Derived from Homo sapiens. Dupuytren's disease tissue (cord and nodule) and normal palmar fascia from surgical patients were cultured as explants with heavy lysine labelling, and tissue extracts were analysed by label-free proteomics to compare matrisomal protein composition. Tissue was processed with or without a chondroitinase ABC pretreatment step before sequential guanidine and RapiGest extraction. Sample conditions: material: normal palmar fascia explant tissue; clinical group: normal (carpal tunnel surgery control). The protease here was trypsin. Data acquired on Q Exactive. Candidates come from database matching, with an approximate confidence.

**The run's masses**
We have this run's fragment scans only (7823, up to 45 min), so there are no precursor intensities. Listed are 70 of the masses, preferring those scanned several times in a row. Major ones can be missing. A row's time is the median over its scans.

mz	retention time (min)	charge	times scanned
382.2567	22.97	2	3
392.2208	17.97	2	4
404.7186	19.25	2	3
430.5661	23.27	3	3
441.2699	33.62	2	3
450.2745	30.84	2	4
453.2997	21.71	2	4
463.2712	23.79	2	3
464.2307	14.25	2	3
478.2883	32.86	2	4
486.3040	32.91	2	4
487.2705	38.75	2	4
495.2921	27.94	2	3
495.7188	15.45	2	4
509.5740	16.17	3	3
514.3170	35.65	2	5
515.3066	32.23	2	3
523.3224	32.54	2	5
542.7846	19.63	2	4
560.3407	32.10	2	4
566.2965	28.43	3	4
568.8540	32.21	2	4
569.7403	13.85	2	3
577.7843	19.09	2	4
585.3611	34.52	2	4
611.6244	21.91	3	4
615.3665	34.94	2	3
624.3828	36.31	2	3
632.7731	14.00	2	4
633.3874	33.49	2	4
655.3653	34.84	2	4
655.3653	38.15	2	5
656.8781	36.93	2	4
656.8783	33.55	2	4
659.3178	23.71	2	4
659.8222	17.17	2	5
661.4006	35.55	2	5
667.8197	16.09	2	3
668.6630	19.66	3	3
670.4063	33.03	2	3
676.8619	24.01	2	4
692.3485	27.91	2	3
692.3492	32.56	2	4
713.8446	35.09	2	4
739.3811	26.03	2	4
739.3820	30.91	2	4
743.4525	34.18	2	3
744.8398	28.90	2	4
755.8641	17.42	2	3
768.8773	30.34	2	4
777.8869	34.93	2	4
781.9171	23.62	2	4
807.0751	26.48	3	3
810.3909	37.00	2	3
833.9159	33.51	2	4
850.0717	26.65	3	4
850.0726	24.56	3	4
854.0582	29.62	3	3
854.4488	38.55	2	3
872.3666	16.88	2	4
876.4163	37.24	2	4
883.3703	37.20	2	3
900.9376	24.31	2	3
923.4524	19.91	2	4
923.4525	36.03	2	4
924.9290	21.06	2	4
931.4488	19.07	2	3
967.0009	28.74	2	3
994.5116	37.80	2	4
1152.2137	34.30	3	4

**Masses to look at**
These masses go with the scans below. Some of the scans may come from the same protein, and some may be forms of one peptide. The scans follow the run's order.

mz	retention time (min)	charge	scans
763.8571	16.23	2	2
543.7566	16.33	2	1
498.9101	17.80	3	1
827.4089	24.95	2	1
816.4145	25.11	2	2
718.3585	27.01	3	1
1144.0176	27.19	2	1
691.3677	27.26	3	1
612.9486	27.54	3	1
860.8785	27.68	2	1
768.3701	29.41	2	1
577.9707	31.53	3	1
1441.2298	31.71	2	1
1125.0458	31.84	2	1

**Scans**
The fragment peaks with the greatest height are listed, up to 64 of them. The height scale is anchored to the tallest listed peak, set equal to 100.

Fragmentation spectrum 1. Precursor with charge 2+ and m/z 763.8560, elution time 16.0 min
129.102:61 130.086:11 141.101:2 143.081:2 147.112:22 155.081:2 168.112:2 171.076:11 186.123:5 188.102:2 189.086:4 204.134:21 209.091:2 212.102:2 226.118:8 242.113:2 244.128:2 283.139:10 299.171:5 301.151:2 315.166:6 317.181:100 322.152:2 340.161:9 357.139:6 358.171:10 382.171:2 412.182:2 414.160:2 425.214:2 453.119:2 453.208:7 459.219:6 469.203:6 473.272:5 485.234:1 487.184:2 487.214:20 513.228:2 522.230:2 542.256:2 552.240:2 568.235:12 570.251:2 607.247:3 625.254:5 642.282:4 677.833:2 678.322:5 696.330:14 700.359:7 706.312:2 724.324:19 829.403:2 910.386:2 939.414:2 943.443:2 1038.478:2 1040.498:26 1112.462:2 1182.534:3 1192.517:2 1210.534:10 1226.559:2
Sequences that fit: {"GDKGEPGGP(+15.99)GADGVP(+15.99)GK": 0.70}
Source protein: Collagen alpha-1(III) chain (COL3A1, P02461), if the peptide is right
Peak identities:
129.102 61 y1-H2O
130.086 11 y1-NH3
141.101 2 ?
143.081 2 internal-GP(+15.99)-CO
147.112 22 y1
155.081 2 internal-PG
168.112 2 ?
171.076 11 internal-GP(+15.99)
186.123 5 y2-H2O
188.102 2 ?
189.086 4 ?
204.134 21 y2
209.091 2 ?
212.102 2 internal-PGG
226.118 8 ?
242.113 2 internal-P(+15.99)GA
244.128 2 internal-DK
283.139 10 b3-H2O
299.171 5 y3-H2O
301.151 2 b3
315.166 6 internal-KGE
317.181 100 y3
322.152 2 ?
340.161 9 b4-H2O
357.139 6 internal-P(+15.99)GAD
358.171 10 b4
382.171 2 internal-PGGP(+15.99)G
412.182 2 ?
414.160 2 internal-P(+15.99)GADG
425.214 2 ?
453.119 2 ?
453.208 7 internal-PGGP(+15.99)GA
459.219 6 a5
469.203 6 b5-H2O
473.272 5 y5
485.234 1 ?
487.184 2 ?
487.214 20 b5
513.228 2 internal-P(+15.99)GADGV
522.230 2 ?
542.256 2 ?
552.240 2 ?
568.235 12 ?
570.251 2 ?
607.247 3 ?
625.254 5 ?
642.282 4 ?
677.833 2 y15²⁺
678.322 5 ?
696.330 14 ?
700.359 7 ?
706.312 2 ?
724.324 19 ?
829.403 2 y9
910.386 2 ?
939.414 2 b11
943.443 2 y11
1038.478 2 ?
1040.498 26 y12
1112.462 2 ?
1182.534 3 a14
1192.517 2 b14-H2O
1210.534 10 b14
1226.559 2 y14

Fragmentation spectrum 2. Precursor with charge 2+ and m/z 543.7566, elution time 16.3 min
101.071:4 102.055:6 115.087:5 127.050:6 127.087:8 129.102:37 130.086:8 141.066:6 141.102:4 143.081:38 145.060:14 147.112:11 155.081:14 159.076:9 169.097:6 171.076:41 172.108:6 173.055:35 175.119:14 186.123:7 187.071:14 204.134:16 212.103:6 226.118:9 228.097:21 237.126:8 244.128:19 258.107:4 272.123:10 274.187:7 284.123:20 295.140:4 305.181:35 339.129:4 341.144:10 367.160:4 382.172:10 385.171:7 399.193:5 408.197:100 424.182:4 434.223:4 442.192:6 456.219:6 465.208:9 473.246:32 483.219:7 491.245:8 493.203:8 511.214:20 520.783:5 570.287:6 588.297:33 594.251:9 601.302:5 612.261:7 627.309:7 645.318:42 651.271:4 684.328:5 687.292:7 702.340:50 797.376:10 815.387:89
Sequences that fit: {"DGVP(+15.99)GGPGETGK": 0.90}
Source protein: Collagen alpha-3(VI) chain (COL6A3, P12111)
Peak identities:
101.071 4 ?
102.055 6 imm. E
115.087 5 ?
127.050 6 ?
127.087 8 internal-GP-CO
129.102 37 y1-H2O
130.086 8 y1-NH3
141.066 6 internal-TG-H2O
141.102 4 ?
143.081 38 internal-P(+15.99)G-CO
145.060 14 a2
147.112 11 y1
155.081 14 internal-GP
159.076 9 internal-TG
169.097 6 ?
171.076 41 internal-P(+15.99)G
172.108 6 ?
173.055 35 b2
175.119 14 ?
186.123 7 y2-H2O
187.071 14 internal-GE
204.134 16 y2
212.103 6 internal-GGP
226.118 9 ?
228.097 21 internal-P(+15.99)GG
237.126 8 ?
244.128 19 a3
258.107 4 ?
272.123 10 b3
274.187 7 ?
284.123 20 internal-PGE
295.140 4 ?
305.181 35 y3
339.129 4 ?
341.144 10 internal-GPGE
367.160 4 b4-H2O
382.172 10 internal-P(+15.99)GGPG
385.171 7 b4
399.193 5 y9-H2O²⁺
408.197 100 y9²⁺
424.182 4 b5-H2O
434.223 4 y4
442.192 6 b5
456.219 6 ?
465.208 9 ?
473.246 32 ?
483.219 7 ?
491.245 8 y5
493.203 8 ?
511.214 20 internal-P(+15.99)GGPGE
520.783 5 ?
570.287 6 y6-H2O
588.297 33 y6
594.251 9 ?
601.302 5 ?
612.261 7 ?
627.309 7 y7-H2O
645.318 42 y7
651.271 4 ?
684.328 5 y8-H2O
687.292 7 ?
702.340 50 y8
797.376 10 y9-H2O
815.387 89 y9

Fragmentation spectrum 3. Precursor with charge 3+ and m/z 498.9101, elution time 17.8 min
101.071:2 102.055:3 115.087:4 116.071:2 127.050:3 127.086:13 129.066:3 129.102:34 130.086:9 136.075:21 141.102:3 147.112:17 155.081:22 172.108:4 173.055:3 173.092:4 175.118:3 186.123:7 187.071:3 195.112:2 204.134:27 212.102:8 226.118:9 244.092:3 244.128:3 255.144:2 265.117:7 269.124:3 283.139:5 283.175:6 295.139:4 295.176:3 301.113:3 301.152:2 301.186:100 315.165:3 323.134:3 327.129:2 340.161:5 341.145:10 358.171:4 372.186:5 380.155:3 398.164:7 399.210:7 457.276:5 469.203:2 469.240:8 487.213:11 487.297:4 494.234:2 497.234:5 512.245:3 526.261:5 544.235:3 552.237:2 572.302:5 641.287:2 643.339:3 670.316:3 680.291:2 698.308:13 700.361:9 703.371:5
Sequences that fit: {"GDKGEPGGPGADGVPGK": 0.99}
Source protein: Collagen alpha-1(III) chain (COL3A1, P02461)
Peak identities:
101.071 2 internal-GA-CO
102.055 3 imm. E
115.087 4 ?
116.071 2 ?
127.050 3 ?
127.086 13 internal-PG-CO
129.066 3 internal-GA
129.102 34 y1-H2O
130.086 9 y1-NH3
136.075 21 ?
141.102 3 ?
147.112 17 y1
155.081 22 internal-PG
172.108 4 ?
173.055 3 b2
173.092 4 ?
175.118 3 ?
186.123 7 y2-H2O
187.071 3 internal-GE
195.112 2 ?
204.134 27 y2
212.102 8 internal-PGG
226.118 9 internal-PGA
244.092 3 internal-GAD
244.128 3 internal-DK
255.144 2 ?
265.117 7 ?
269.124 3 internal-GGPG
283.139 5 b3-H2O
283.175 6 y3-H2O
295.139 4 ?
295.176 3 ?
301.113 3 internal-GADG
301.152 2 b3
301.186 100 y3
315.165 3 internal-KGE
323.134 3 ?
327.129 2 ?
340.161 5 b4-H2O
341.145 10 b4-NH3
358.171 4 b4
372.186 5 ?
380.155 3 ?
398.164 7 internal-PGADG
399.210 7 y9²⁺
457.276 5 y5
469.203 2 b5-H2O
469.240 8 ?
487.213 11 b5
487.297 4 ?
494.234 2 ?
497.234 5 internal-PGADGV
512.245 3 ?
526.261 5 ?
544.235 3 ?
552.237 2 ?
572.302 5 y6
641.287 2 b7
643.339 3 y7
670.316 3 a8
680.291 2 b8-H2O
698.308 13 b8
700.361 9 y8
703.371 5 ?

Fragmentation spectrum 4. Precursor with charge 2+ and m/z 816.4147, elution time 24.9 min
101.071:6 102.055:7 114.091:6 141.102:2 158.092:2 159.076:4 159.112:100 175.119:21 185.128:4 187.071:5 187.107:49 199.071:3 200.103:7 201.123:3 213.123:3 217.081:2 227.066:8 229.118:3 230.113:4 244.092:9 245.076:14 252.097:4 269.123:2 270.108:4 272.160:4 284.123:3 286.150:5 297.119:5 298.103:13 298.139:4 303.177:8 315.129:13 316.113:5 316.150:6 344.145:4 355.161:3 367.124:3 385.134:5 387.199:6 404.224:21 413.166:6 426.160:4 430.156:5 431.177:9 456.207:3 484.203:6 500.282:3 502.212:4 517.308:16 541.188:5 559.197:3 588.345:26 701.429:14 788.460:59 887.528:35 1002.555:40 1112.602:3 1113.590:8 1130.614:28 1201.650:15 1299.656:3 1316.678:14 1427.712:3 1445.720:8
Sequences that fit: {"SVEDAQDVSLALTQR": 0.99}
Source protein: Collagen alpha-3(VI) chain (COL6A3, P12111)
Peak identities:
101.071 6 imm. Q
102.055 7 imm. E
114.091 6 ?
141.102 2 ?
158.092 2 y1-NH3
159.076 4 internal-DA-CO
159.112 100 a2
175.119 21 y1
185.128 4 internal-LA
187.071 5 internal-DA
187.107 49 b2
199.071 3 ?
200.103 7 internal-AQ
201.123 3 internal-SL
213.123 3 ?
217.081 2 internal-ED-CO
227.066 8 internal-ED-H2O
229.118 3 internal-VE
230.113 4 internal-TQ
244.092 9 internal-QD
245.076 14 internal-ED
252.097 4 ?
269.123 2 ?
270.108 4 ?
272.160 4 internal-SLA
284.123 3 ?
286.150 5 y2-NH3
297.119 5 ?
298.103 13 internal-EDA-H2O
298.139 4 b3-H2O
303.177 8 y2
315.129 13 internal-DAQ
316.113 5 internal-EDA
316.150 6 b3
344.145 4 internal-VED
355.161 3 ?
367.124 3 ?
385.134 5 ?
387.199 6 y3-NH3
404.224 21 y3
413.166 6 b4-H2O
426.160 4 ?
430.156 5 internal-DAQD
431.177 9 b4
456.207 3 ?
484.203 6 b5-H2O
500.282 3 y4-NH3
502.212 4 b5
517.308 16 y4
541.188 5 ?
559.197 3 ?
588.345 26 y5
701.429 14 y6
788.460 59 y7
887.528 35 y8
1002.555 40 y9
1112.602 3 y10-H2O
1113.590 8 y10-NH3
1130.614 28 y10
1201.650 15 y11
1299.656 3 y12-NH3
1316.678 14 y12
1427.712 3 y13-H2O
1445.720 8 y13

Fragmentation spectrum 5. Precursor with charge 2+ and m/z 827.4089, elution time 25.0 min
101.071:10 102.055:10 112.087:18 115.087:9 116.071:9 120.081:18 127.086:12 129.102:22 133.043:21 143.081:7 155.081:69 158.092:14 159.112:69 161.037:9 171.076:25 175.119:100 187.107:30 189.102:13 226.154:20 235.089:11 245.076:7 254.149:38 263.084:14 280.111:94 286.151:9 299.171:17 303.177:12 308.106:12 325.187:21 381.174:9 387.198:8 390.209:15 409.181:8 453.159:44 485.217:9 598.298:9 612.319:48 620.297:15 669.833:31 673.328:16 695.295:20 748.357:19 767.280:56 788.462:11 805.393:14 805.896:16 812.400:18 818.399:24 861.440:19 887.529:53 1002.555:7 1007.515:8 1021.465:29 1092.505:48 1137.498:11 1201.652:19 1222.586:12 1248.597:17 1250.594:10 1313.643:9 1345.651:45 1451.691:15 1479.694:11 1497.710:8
Compared with scan 4, the neutral mass is about 21.99 Da heavier. The peaks in common include scan 4's b2, y1, y2, y7, y8, y9 and y11. Moved by the same mass: that scan's b4 to 453.159.
Sequences that fit: {"SVEDAQDVSLALTQR plus a sodium ion in place of a proton (+21.982 Da), site not determined": 0.90}
Source protein: Collagen alpha-3(VI) chain (COL6A3, P12111)
Peak identities:
101.071 10 imm. Q
102.055 10 ?
112.087 18 imm. R-NH3
115.087 9 ?
116.071 9 ?
120.081 18 ?
127.086 12 ?
129.102 22 ?
133.043 21 ?
143.081 7 ?
155.081 69 ?
158.092 14 y1-NH3
159.112 69 a2
161.037 9 ?
171.076 25 ?
175.119 100 y1
187.107 30 b2
189.102 13 ?
226.154 20 ?
235.089 11 ?
245.076 7 ?
254.149 38 ?
263.084 14 ?
280.111 94 ?
286.151 9 y2-NH3
299.171 17 ?
303.177 12 y2
308.106 12 ?
325.187 21 ?
381.174 9 ?
387.198 8 y3-NH3
390.209 15 ?
409.181 8 ?
453.159 44 b4
485.217 9 ?
598.298 9 ?
612.319 48 ?
620.297 15 ?
669.833 31 ?
673.328 16 ?
695.295 20 ?
748.357 19 ?
767.280 56 b7
788.462 11 y7
805.393 14 ?
805.896 16 ?
812.400 18 ?
818.399 24 prec-H2O²⁺
861.440 19 ?
887.529 53 y8
1002.555 7 y9
1007.515 8 ?
1021.465 29 ?
1092.505 48 ?
1137.498 11 b11
1201.652 19 y11
1222.586 12 a12
1248.597 17 ?
1250.594 10 b12
1313.643 9 ?
1345.651 45 ?
1451.691 15 a14
1479.694 11 b14
1497.710 8 ?

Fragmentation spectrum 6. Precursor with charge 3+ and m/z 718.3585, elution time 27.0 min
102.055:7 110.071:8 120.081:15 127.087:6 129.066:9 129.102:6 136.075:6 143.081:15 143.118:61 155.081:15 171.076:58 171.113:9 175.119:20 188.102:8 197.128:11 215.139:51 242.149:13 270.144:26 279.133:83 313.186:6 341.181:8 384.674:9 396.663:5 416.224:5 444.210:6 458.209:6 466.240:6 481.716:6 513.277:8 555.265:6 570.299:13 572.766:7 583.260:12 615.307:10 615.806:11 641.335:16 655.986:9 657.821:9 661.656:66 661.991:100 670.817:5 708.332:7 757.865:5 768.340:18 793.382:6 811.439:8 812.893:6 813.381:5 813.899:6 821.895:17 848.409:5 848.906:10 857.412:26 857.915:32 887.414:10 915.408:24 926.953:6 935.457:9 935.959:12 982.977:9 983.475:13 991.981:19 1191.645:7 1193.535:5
Sequences that fit: unknown

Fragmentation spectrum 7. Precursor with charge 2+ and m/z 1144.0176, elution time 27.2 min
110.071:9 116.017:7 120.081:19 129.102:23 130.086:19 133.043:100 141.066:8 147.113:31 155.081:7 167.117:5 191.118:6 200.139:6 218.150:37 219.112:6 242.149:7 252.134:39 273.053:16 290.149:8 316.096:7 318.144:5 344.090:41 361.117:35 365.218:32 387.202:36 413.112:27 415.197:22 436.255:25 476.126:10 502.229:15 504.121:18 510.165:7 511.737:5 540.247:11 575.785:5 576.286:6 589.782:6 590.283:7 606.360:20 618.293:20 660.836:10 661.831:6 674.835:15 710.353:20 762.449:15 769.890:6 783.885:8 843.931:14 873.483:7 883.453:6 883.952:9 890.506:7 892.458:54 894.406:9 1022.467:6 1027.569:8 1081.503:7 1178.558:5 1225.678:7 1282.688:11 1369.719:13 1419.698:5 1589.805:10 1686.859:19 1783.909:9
Sequences that fit: {"C(+39.99)EAC(+57.02)PPGYSGPTHQGVGLAFAK": 0.75}
Source protein: Cartilage oligomeric matrix protein (COMP, P49747), if the peptide is right
Peak identities:
110.071 9 imm. H
116.017 7 a1
120.081 19 imm. F
129.102 23 y1-H2O
130.086 19 y1-NH3
133.043 100 imm. C(cam)
141.066 8 ?
147.113 31 y1
155.081 7 internal-PG
167.117 5 ?
191.118 6 internal-AF-CO
200.139 6 y2-H2O
218.150 37 y2
219.112 6 internal-AF
242.149 7 internal-GLA
252.134 39 internal-PPG
273.053 16 b2
290.149 8 internal-AFA
316.096 7 a3
318.144 5 internal-PGY
344.090 41 b3
361.117 35 internal-EAC(+57.02)
365.218 32 y3
387.202 36 ?
413.112 27 ?
415.197 22 internal-PPGY
436.255 25 y4
476.126 10 a4
502.229 15 internal-PPGYS
504.121 18 b4
510.165 7 ?
511.737 5 ?
540.247 11 ?
575.785 5 ?
576.286 6 ?
589.782 6 ?
590.283 7 ?
606.360 20 y6
618.293 20 ?
660.836 10 ?
661.831 6 ?
674.835 15 ?
710.353 20 ?
762.449 15 y8
769.890 6 ?
783.885 8 ?
843.931 14 y17²⁺
873.483 7 y9-NH3
883.453 6 y18-H2O²⁺
883.952 9 y18-NH3²⁺
890.506 7 y9
892.458 54 y18²⁺
894.406 9 ?
1022.467 6 ?
1027.569 8 y10
1081.503 7 ?
1178.558 5 ?
1225.678 7 ?
1282.688 11 y13
1369.719 13 y14
1419.698 5 ?
1589.805 10 y16
1686.859 19 y17
1783.909 9 y18

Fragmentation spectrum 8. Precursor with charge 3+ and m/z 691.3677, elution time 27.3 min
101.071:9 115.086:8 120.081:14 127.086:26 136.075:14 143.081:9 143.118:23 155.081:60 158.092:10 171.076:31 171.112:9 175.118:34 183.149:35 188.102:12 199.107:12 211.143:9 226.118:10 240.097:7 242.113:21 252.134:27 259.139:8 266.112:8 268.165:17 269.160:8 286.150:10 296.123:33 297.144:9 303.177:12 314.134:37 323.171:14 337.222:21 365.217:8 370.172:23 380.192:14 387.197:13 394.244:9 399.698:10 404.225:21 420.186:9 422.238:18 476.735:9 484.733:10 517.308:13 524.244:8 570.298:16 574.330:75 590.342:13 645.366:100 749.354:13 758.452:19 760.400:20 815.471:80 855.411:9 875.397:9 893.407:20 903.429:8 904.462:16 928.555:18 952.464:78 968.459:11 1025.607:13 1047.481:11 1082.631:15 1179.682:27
Sequences that fit: no confident match

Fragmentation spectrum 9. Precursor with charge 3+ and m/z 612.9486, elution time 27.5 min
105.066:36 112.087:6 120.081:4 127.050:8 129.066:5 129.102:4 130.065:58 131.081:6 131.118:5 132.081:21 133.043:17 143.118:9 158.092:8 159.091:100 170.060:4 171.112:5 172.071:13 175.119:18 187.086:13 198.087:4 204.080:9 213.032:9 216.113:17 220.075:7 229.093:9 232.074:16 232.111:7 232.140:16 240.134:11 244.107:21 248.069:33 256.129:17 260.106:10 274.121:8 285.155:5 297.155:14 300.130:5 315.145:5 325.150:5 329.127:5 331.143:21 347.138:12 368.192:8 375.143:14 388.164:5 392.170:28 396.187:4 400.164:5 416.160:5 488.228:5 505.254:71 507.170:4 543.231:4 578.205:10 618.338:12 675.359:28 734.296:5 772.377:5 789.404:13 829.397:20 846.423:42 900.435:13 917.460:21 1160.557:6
Sequences that fit: {"SC(+57.02)VC(+57.02)AVGWAGNGILC(+57.02)GR": 0.99}
Source protein: Cartilage oligomeric matrix protein (COMP, P49747)
Peak identities:
105.066 36 ?
112.087 6 imm. R-NH3
120.081 4 ?
127.050 8 ?
129.066 5 internal-AG
129.102 4 ?
130.065 58 ?
131.081 6 ?
131.118 5 ?
132.081 21 ?
133.043 17 imm. C(cam)
143.118 9 internal-AV-CO
158.092 8 y1-NH3
159.091 100 imm. W
170.060 4 ?
171.112 5 internal-AV
172.071 13 internal-GN
175.119 18 y1
187.086 13 ?
198.087 4 ?
204.080 9 internal-C(+57.02)A-CO
213.032 9 ?
216.113 17 internal-GW-CO
220.075 7 a2
229.093 9 internal-GNG
232.074 16 internal-C(+57.02)A
232.111 7 internal-C(+57.02)V-CO
232.140 16 y2
240.134 11 ?
244.107 21 internal-GW
248.069 33 b2
256.129 17 ?
260.106 10 internal-C(+57.02)V
274.121 8 internal-LC(+57.02)
285.155 5 internal-NGI
297.155 14 ?
300.130 5 internal-AGNG
315.145 5 internal-GWA
325.150 5 ?
329.127 5 b3-H2O
331.143 21 internal-VC(+57.02)A
347.138 12 b3
368.192 8 ?
375.143 14 y3-NH3
388.164 5 internal-C(+57.02)AVG
392.170 28 y3
396.187 4 ?
400.164 5 ?
416.160 5 ?
488.228 5 y4-NH3
505.254 71 y4
507.170 4 b4
543.231 4 ?
578.205 10 b5
618.338 12 y5
675.359 28 y6
734.296 5 b7
772.377 5 y7-NH3
789.404 13 y7
829.397 20 y8-NH3
846.423 42 y8
900.435 13 y9-NH3
917.460 21 y9
1160.557 6 y11

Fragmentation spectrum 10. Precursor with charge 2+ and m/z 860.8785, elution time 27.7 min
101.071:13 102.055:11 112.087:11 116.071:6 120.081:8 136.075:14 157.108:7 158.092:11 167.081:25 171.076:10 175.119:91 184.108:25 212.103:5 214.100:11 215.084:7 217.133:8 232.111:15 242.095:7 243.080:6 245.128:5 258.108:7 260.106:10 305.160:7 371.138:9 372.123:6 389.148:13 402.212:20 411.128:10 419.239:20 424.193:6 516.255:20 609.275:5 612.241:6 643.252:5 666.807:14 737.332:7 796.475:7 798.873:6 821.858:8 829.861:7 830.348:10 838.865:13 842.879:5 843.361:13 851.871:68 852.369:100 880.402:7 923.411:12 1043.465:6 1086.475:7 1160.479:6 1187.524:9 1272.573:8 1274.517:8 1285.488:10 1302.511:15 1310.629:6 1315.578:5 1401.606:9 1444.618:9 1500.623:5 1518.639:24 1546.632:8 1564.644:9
Sequences that fit: {"QMEQTYWQANPFR with a sodium ion in place of a proton (+21.982 Da) (unlocalised)": 0.25}
Source protein: Cartilage oligomeric matrix protein (COMP, P49747), if the peptide is right
Peak identities:
101.071 13 a1
102.055 11 ?
112.087 11 imm. R-NH3
116.071 6 ?
120.081 8 imm. F
136.075 14 imm. Y
157.108 7 y1-H2O
158.092 11 y1-NH3
167.081 25 ?
171.076 10 ?
175.119 91 y1
184.108 25 internal-NP-CO
212.103 5 internal-NP
214.100 11 ?
215.084 7 ?
217.133 8 internal-PF-CO
232.111 15 a2
242.095 7 b2-H2O
243.080 6 b2-NH3
245.128 5 internal-PF
258.108 7 ?
260.106 10 b2
305.160 7 y2-NH3
371.138 9 ?
372.123 6 ?
389.148 13 ?
402.212 20 y3-NH3
411.128 10 b3
419.239 20 y3
424.193 6 ?
516.255 20 y4-NH3
609.275 5 ?
612.241 6 ?
643.252 5 ?
666.807 14 ?
737.332 7 ?
796.475 7 ?
798.873 6 ?
821.858 8 ?
829.861 7 ?
830.348 10 ?
838.865 13 ?
842.879 5 ?
843.361 13 ?
851.871 68 prec-H2O²⁺
852.369 100 prec-NH3²⁺
880.402 7 ?
923.411 12 ?
1043.465 6 ?
1086.475 7 ?
1160.479 6 ?
1187.524 9 ?
1272.573 8 ?
1274.517 8 a10
1285.488 10 b10-NH3
1302.511 15 b10
1310.629 6 y10
1315.578 5 ?
1401.606 9 ?
1444.618 9 y11-NH3
1500.623 5 ?
1518.639 24 a12
1546.632 8 b12
1564.644 9 ?

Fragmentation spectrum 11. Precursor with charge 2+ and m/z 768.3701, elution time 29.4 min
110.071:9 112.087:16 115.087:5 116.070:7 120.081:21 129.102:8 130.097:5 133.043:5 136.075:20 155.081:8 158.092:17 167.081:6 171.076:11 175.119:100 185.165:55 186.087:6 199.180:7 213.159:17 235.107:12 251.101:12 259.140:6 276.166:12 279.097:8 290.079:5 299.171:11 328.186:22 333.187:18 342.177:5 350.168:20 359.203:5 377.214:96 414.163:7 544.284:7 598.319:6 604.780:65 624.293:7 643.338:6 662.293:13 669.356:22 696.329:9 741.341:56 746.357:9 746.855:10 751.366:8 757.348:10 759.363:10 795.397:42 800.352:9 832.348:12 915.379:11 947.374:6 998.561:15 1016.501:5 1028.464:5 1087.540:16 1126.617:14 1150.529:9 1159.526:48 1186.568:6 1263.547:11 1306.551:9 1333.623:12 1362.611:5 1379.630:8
Sequences that fit: {"LVDYLDVGFDTTR, carrying a sodium ion in place of a proton (+21.982 Da) at an undetermined site": 0.90}
Source protein: Collagen alpha-3(VI) chain (COL6A3, P12111)
Peak identities:
110.071 9 ?
112.087 16 imm. R-NH3
115.087 5 ?
116.070 7 ?
120.081 21 imm. F
129.102 8 ?
130.097 5 ?
133.043 5 ?
136.075 20 imm. Y
155.081 8 ?
158.092 17 y1-NH3
167.081 6 ?
171.076 11 ?
175.119 100 y1
185.165 55 a2
186.087 6 ?
199.180 7 ?
213.159 17 b2
235.107 12 ?
251.101 12 ?
259.140 6 y2-NH3
276.166 12 y2
279.097 8 ?
290.079 5 ?
299.171 11 ?
328.186 22 internal-LDV
333.187 18 ?
342.177 5 ?
350.168 20 b3
359.203 5 y3-H2O
377.214 96 y3
414.163 7 internal-D(+21.98)YL
544.284 7 ?
598.319 6 ?
604.780 65 ?
624.293 7 ?
643.338 6 ?
662.293 13 y11²⁺
669.356 22 ?
696.329 9 y6
741.341 56 b6
746.357 9 ?
746.855 10 ?
751.366 8 ?
757.348 10 ?
759.363 10 prec-H2O²⁺
795.397 42 y7
800.352 9 ?
832.348 12 ?
915.379 11 ?
947.374 6 ?
998.561 15 ?
1016.501 5 ?
1028.464 5 ?
1087.540 16 ?
1126.617 14 ?
1150.529 9 ?
1159.526 48 b10
1186.568 6 y10
1263.547 11 ?
1306.551 9 y11-NH3
1333.623 12 ?
1362.611 5 ?
1379.630 8 ?

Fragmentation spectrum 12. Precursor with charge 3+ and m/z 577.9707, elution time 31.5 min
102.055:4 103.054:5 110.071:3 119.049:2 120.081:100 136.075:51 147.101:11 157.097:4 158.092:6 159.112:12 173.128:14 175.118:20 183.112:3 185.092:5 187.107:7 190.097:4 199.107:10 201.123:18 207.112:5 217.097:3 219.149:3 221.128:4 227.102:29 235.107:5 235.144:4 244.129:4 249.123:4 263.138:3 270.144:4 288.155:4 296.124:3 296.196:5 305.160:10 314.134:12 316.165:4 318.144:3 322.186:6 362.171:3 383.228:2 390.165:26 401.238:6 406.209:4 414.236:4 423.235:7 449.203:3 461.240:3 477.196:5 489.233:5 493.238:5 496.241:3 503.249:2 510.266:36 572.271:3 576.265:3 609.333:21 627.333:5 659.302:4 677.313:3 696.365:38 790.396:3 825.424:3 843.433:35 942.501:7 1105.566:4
Sequences that fit: {"ISLSPEYVFSVSTFR": 0.99}
Source protein: Collagen alpha-3(VI) chain (COL6A3, P12111)
Peak identities:
102.055 4 imm. E
103.054 5 ?
110.071 3 ?
119.049 2 ?
120.081 100 imm. F
136.075 51 imm. Y
147.101 11 ?
157.097 4 internal-SP-CO
158.092 6 y1-NH3
159.112 12 internal-SV-CO
173.128 14 a2
175.118 20 y1
183.112 3 b2-H2O
185.092 5 internal-SP
187.107 7 internal-SV
190.097 4 ?
199.107 10 internal-PE-CO
201.123 18 b2
207.112 5 internal-FS-CO
217.097 3 internal-FS-H2O
219.149 3 ?
221.128 4 internal-TF-CO
227.102 29 internal-PE
235.107 5 internal-FS
235.144 4 internal-YV-CO
244.129 4 ?
249.123 4 internal-TF
263.138 3 internal-YV
270.144 4 internal-SLS-H2O
288.155 4 internal-SLS
296.124 3 internal-SPE-H2O
296.196 5 b3-H2O
305.160 10 y2-NH3
314.134 12 internal-SPE
316.165 4 ?
318.144 3 ?
322.186 6 y2
362.171 3 ?
383.228 2 b4-H2O
390.165 26 internal-PEY
401.238 6 b4
406.209 4 y3-NH3
414.236 4 ?
423.235 7 y3
449.203 3 ?
461.240 3 ?
477.196 5 internal-SPEY
489.233 5 internal-PEYV
493.238 5 y4-NH3
496.241 3 ?
503.249 2 ?
510.266 36 y4
572.271 3 ?
576.265 3 ?
609.333 21 y5
627.333 5 b6
659.302 4 ?
677.313 3 ?
696.365 38 y6
790.396 3 b7
825.424 3 y7-H2O
843.433 35 y7
942.501 7 y8
1105.566 4 y9

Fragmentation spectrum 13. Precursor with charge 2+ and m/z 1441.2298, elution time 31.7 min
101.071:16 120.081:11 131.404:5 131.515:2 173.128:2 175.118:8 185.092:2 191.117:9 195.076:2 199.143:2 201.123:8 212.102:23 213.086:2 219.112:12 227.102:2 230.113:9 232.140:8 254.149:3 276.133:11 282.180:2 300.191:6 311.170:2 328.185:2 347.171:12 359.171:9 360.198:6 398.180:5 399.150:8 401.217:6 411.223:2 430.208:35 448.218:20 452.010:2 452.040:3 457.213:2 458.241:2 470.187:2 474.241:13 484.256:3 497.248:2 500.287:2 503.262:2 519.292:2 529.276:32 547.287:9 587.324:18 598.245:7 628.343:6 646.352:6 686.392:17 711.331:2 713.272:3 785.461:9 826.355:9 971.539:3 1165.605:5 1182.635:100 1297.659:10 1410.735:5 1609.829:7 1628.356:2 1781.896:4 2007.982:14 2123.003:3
Sequences that fit: {"AFQTVVLDPEGDAQIDPNWVVLNQGR": 0.99}
Source protein: Cartilage oligomeric matrix protein (COMP, P49747)
Peak identities:
101.071 16 imm. Q
120.081 11 imm. F
131.404 5 ?
131.515 2 ?
173.128 2 internal-TV-CO
175.118 8 y1
185.092 2 internal-DP-CO
191.117 9 a2
195.076 2 ?
199.143 2 internal-VV
201.123 8 internal-TV
212.102 23 internal-PN
213.086 2 internal-DP
219.112 12 b2
227.102 2 internal-PE
230.113 9 internal-QT
232.140 8 y2
254.149 3 ?
276.133 11 internal-FQ
282.180 2 internal-TVV-H2O
300.191 6 internal-TVV
311.170 2 ?
328.185 2 internal-VLD
347.171 12 b3
359.171 9 ?
360.198 6 y3
398.180 5 internal-PNW
399.150 8 internal-DPEG
401.217 6 ?
411.223 2 ?
430.208 35 b4-H2O
448.218 20 b4
452.010 2 ?
452.040 3 ?
457.213 2 y4-NH3
458.241 2 ?
470.187 2 internal-PEGDA
474.241 13 y4
484.256 3 ?
497.248 2 internal-PNWV
500.287 2 ?
503.262 2 ?
519.292 2 a5
529.276 32 b5-H2O
547.287 9 b5
587.324 18 y5
598.245 7 internal-PEGDAQ
628.343 6 b6-H2O
646.352 6 b6
686.392 17 y6
711.331 2 ?
713.272 3 ?
785.461 9 y7
826.355 9 ?
971.539 3 ?
1165.605 5 y10-NH3
1182.635 100 y10
1297.659 10 y11
1410.735 5 y12
1609.829 7 y14
1628.356 2 ?
1781.896 4 y16
2007.982 14 y18
2123.003 3 y19

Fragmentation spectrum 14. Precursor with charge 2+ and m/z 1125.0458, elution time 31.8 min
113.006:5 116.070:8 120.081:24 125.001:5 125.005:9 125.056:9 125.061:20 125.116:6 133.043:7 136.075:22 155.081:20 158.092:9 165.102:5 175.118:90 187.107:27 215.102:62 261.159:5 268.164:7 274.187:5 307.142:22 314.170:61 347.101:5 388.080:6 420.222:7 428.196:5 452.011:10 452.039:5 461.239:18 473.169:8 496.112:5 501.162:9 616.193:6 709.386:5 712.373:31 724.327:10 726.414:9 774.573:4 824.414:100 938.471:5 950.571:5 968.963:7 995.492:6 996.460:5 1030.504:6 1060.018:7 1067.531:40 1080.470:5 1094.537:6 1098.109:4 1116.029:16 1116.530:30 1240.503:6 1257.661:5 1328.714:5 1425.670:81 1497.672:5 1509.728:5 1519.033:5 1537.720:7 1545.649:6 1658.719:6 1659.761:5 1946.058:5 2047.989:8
Sequences that fit: {"DVVFLIDGSQSAGPEFQYVR, carrying a sodium ion in place of a proton (+21.982 Da) at an undetermined site": 0.90}
Source protein: Collagen alpha-3(VI) chain (COL6A3, P12111)
Peak identities:
113.006 5 ?
116.070 8 ?
120.081 24 imm. F
125.001 5 ?
125.005 9 ?
125.056 9 ?
125.061 20 ?
125.116 6 ?
133.043 7 ?
136.075 22 imm. Y
155.081 20 internal-GP
158.092 9 y1-NH3
165.102 5 ?
175.118 90 y1
187.107 27 a2
215.102 62 b2
261.159 5 internal-FL
268.164 7 ?
274.187 5 y2
307.142 22 ?
314.170 61 b3
347.101 5 ?
388.080 6 ?
420.222 7 y3-NH3
428.196 5 ?
452.011 10 ?
452.039 5 ?
461.239 18 b4
473.169 8 ?
496.112 5 ?
501.162 9 ?
616.193 6 ?
709.386 5 ?
712.373 31 y5
724.327 10 ?
726.414 9 ?
774.573 4 ?
824.414 100 b7
938.471 5 y7
950.571 5 ?
968.963 7 ?
995.492 6 y8
996.460 5 ?
1030.504 6 ?
1060.018 7 ?
1067.531 40 y19²⁺
1080.470 5 ?
1094.537 6 ?
1098.109 4 ?
1116.029 16 prec-H2O²⁺
1116.530 30 prec-NH3²⁺
1240.503 6 ?
1257.661 5 ?
1328.714 5 ?
1425.670 81 y13
1497.672 5 ?
1509.728 5 ?
1519.033 5 ?
1537.720 7 b15
1545.649 6 y14-NH3
1658.719 6 ?
1659.761 5 ?
1946.058 5 ?
2047.989 8 ?

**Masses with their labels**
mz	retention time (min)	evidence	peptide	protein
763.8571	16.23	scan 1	GDKGEPGGP(+15.99)GADGVP(+15.99)GK (uncertain)	COL3A1, if the peptide is right
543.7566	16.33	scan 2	DGVP(+15.99)GGPGETGK	COL6A3
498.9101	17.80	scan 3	GDKGEPGGPGADGVPGK	COL3A1
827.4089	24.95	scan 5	SVEDAQDVSLALTQR + a sodium ion in place of a proton (+21.982 Da) (site open)	COL6A3
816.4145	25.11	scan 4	SVEDAQDVSLALTQR	COL6A3
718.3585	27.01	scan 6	unknown	-
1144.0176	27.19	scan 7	C(+39.99)EAC(+57.02)PPGYSGPTHQGVGLAFAK (uncertain)	COMP, if the peptide is right
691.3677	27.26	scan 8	unknown	-
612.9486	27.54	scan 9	SC(+57.02)VC(+57.02)AVGWAGNGILC(+57.02)GR	COMP
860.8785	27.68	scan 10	QMEQTYWQANPFR with a sodium ion in place of a proton (+21.982 Da) (unlocalised) (only a guess)	COMP, if the peptide is right
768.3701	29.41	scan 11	LVDYLDVGFDTTR with a sodium ion in place of a proton (+21.982 Da) (unlocalised)	COL6A3
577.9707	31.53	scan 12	ISLSPEYVFSVSTFR	COL6A3
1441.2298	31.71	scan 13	AFQTVVLDPEGDAQIDPNWVVLNQGR	COMP
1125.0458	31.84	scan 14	DVVFLIDGSQSAGPEFQYVR plus a sodium ion in place of a proton (+21.982 Da), site not determined	COL6A3

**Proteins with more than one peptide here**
- Scans 2, 4, 5, 11, 12 and 14: 5 peptides of Collagen alpha-3(VI) chain (COL6A3, P12111). These scans cover residues 1233-1252, 1258-1270, 1381-1395, 1755-1769 and 2185-2196 of its 3177 residues.
- Scans 9 and 13: 2 peptides of Cartilage oligomeric matrix protein (COMP, P49747). These scans cover residues 252-268 and 533-558 of its 757 residues. Scans 7 and 10 may belong here too.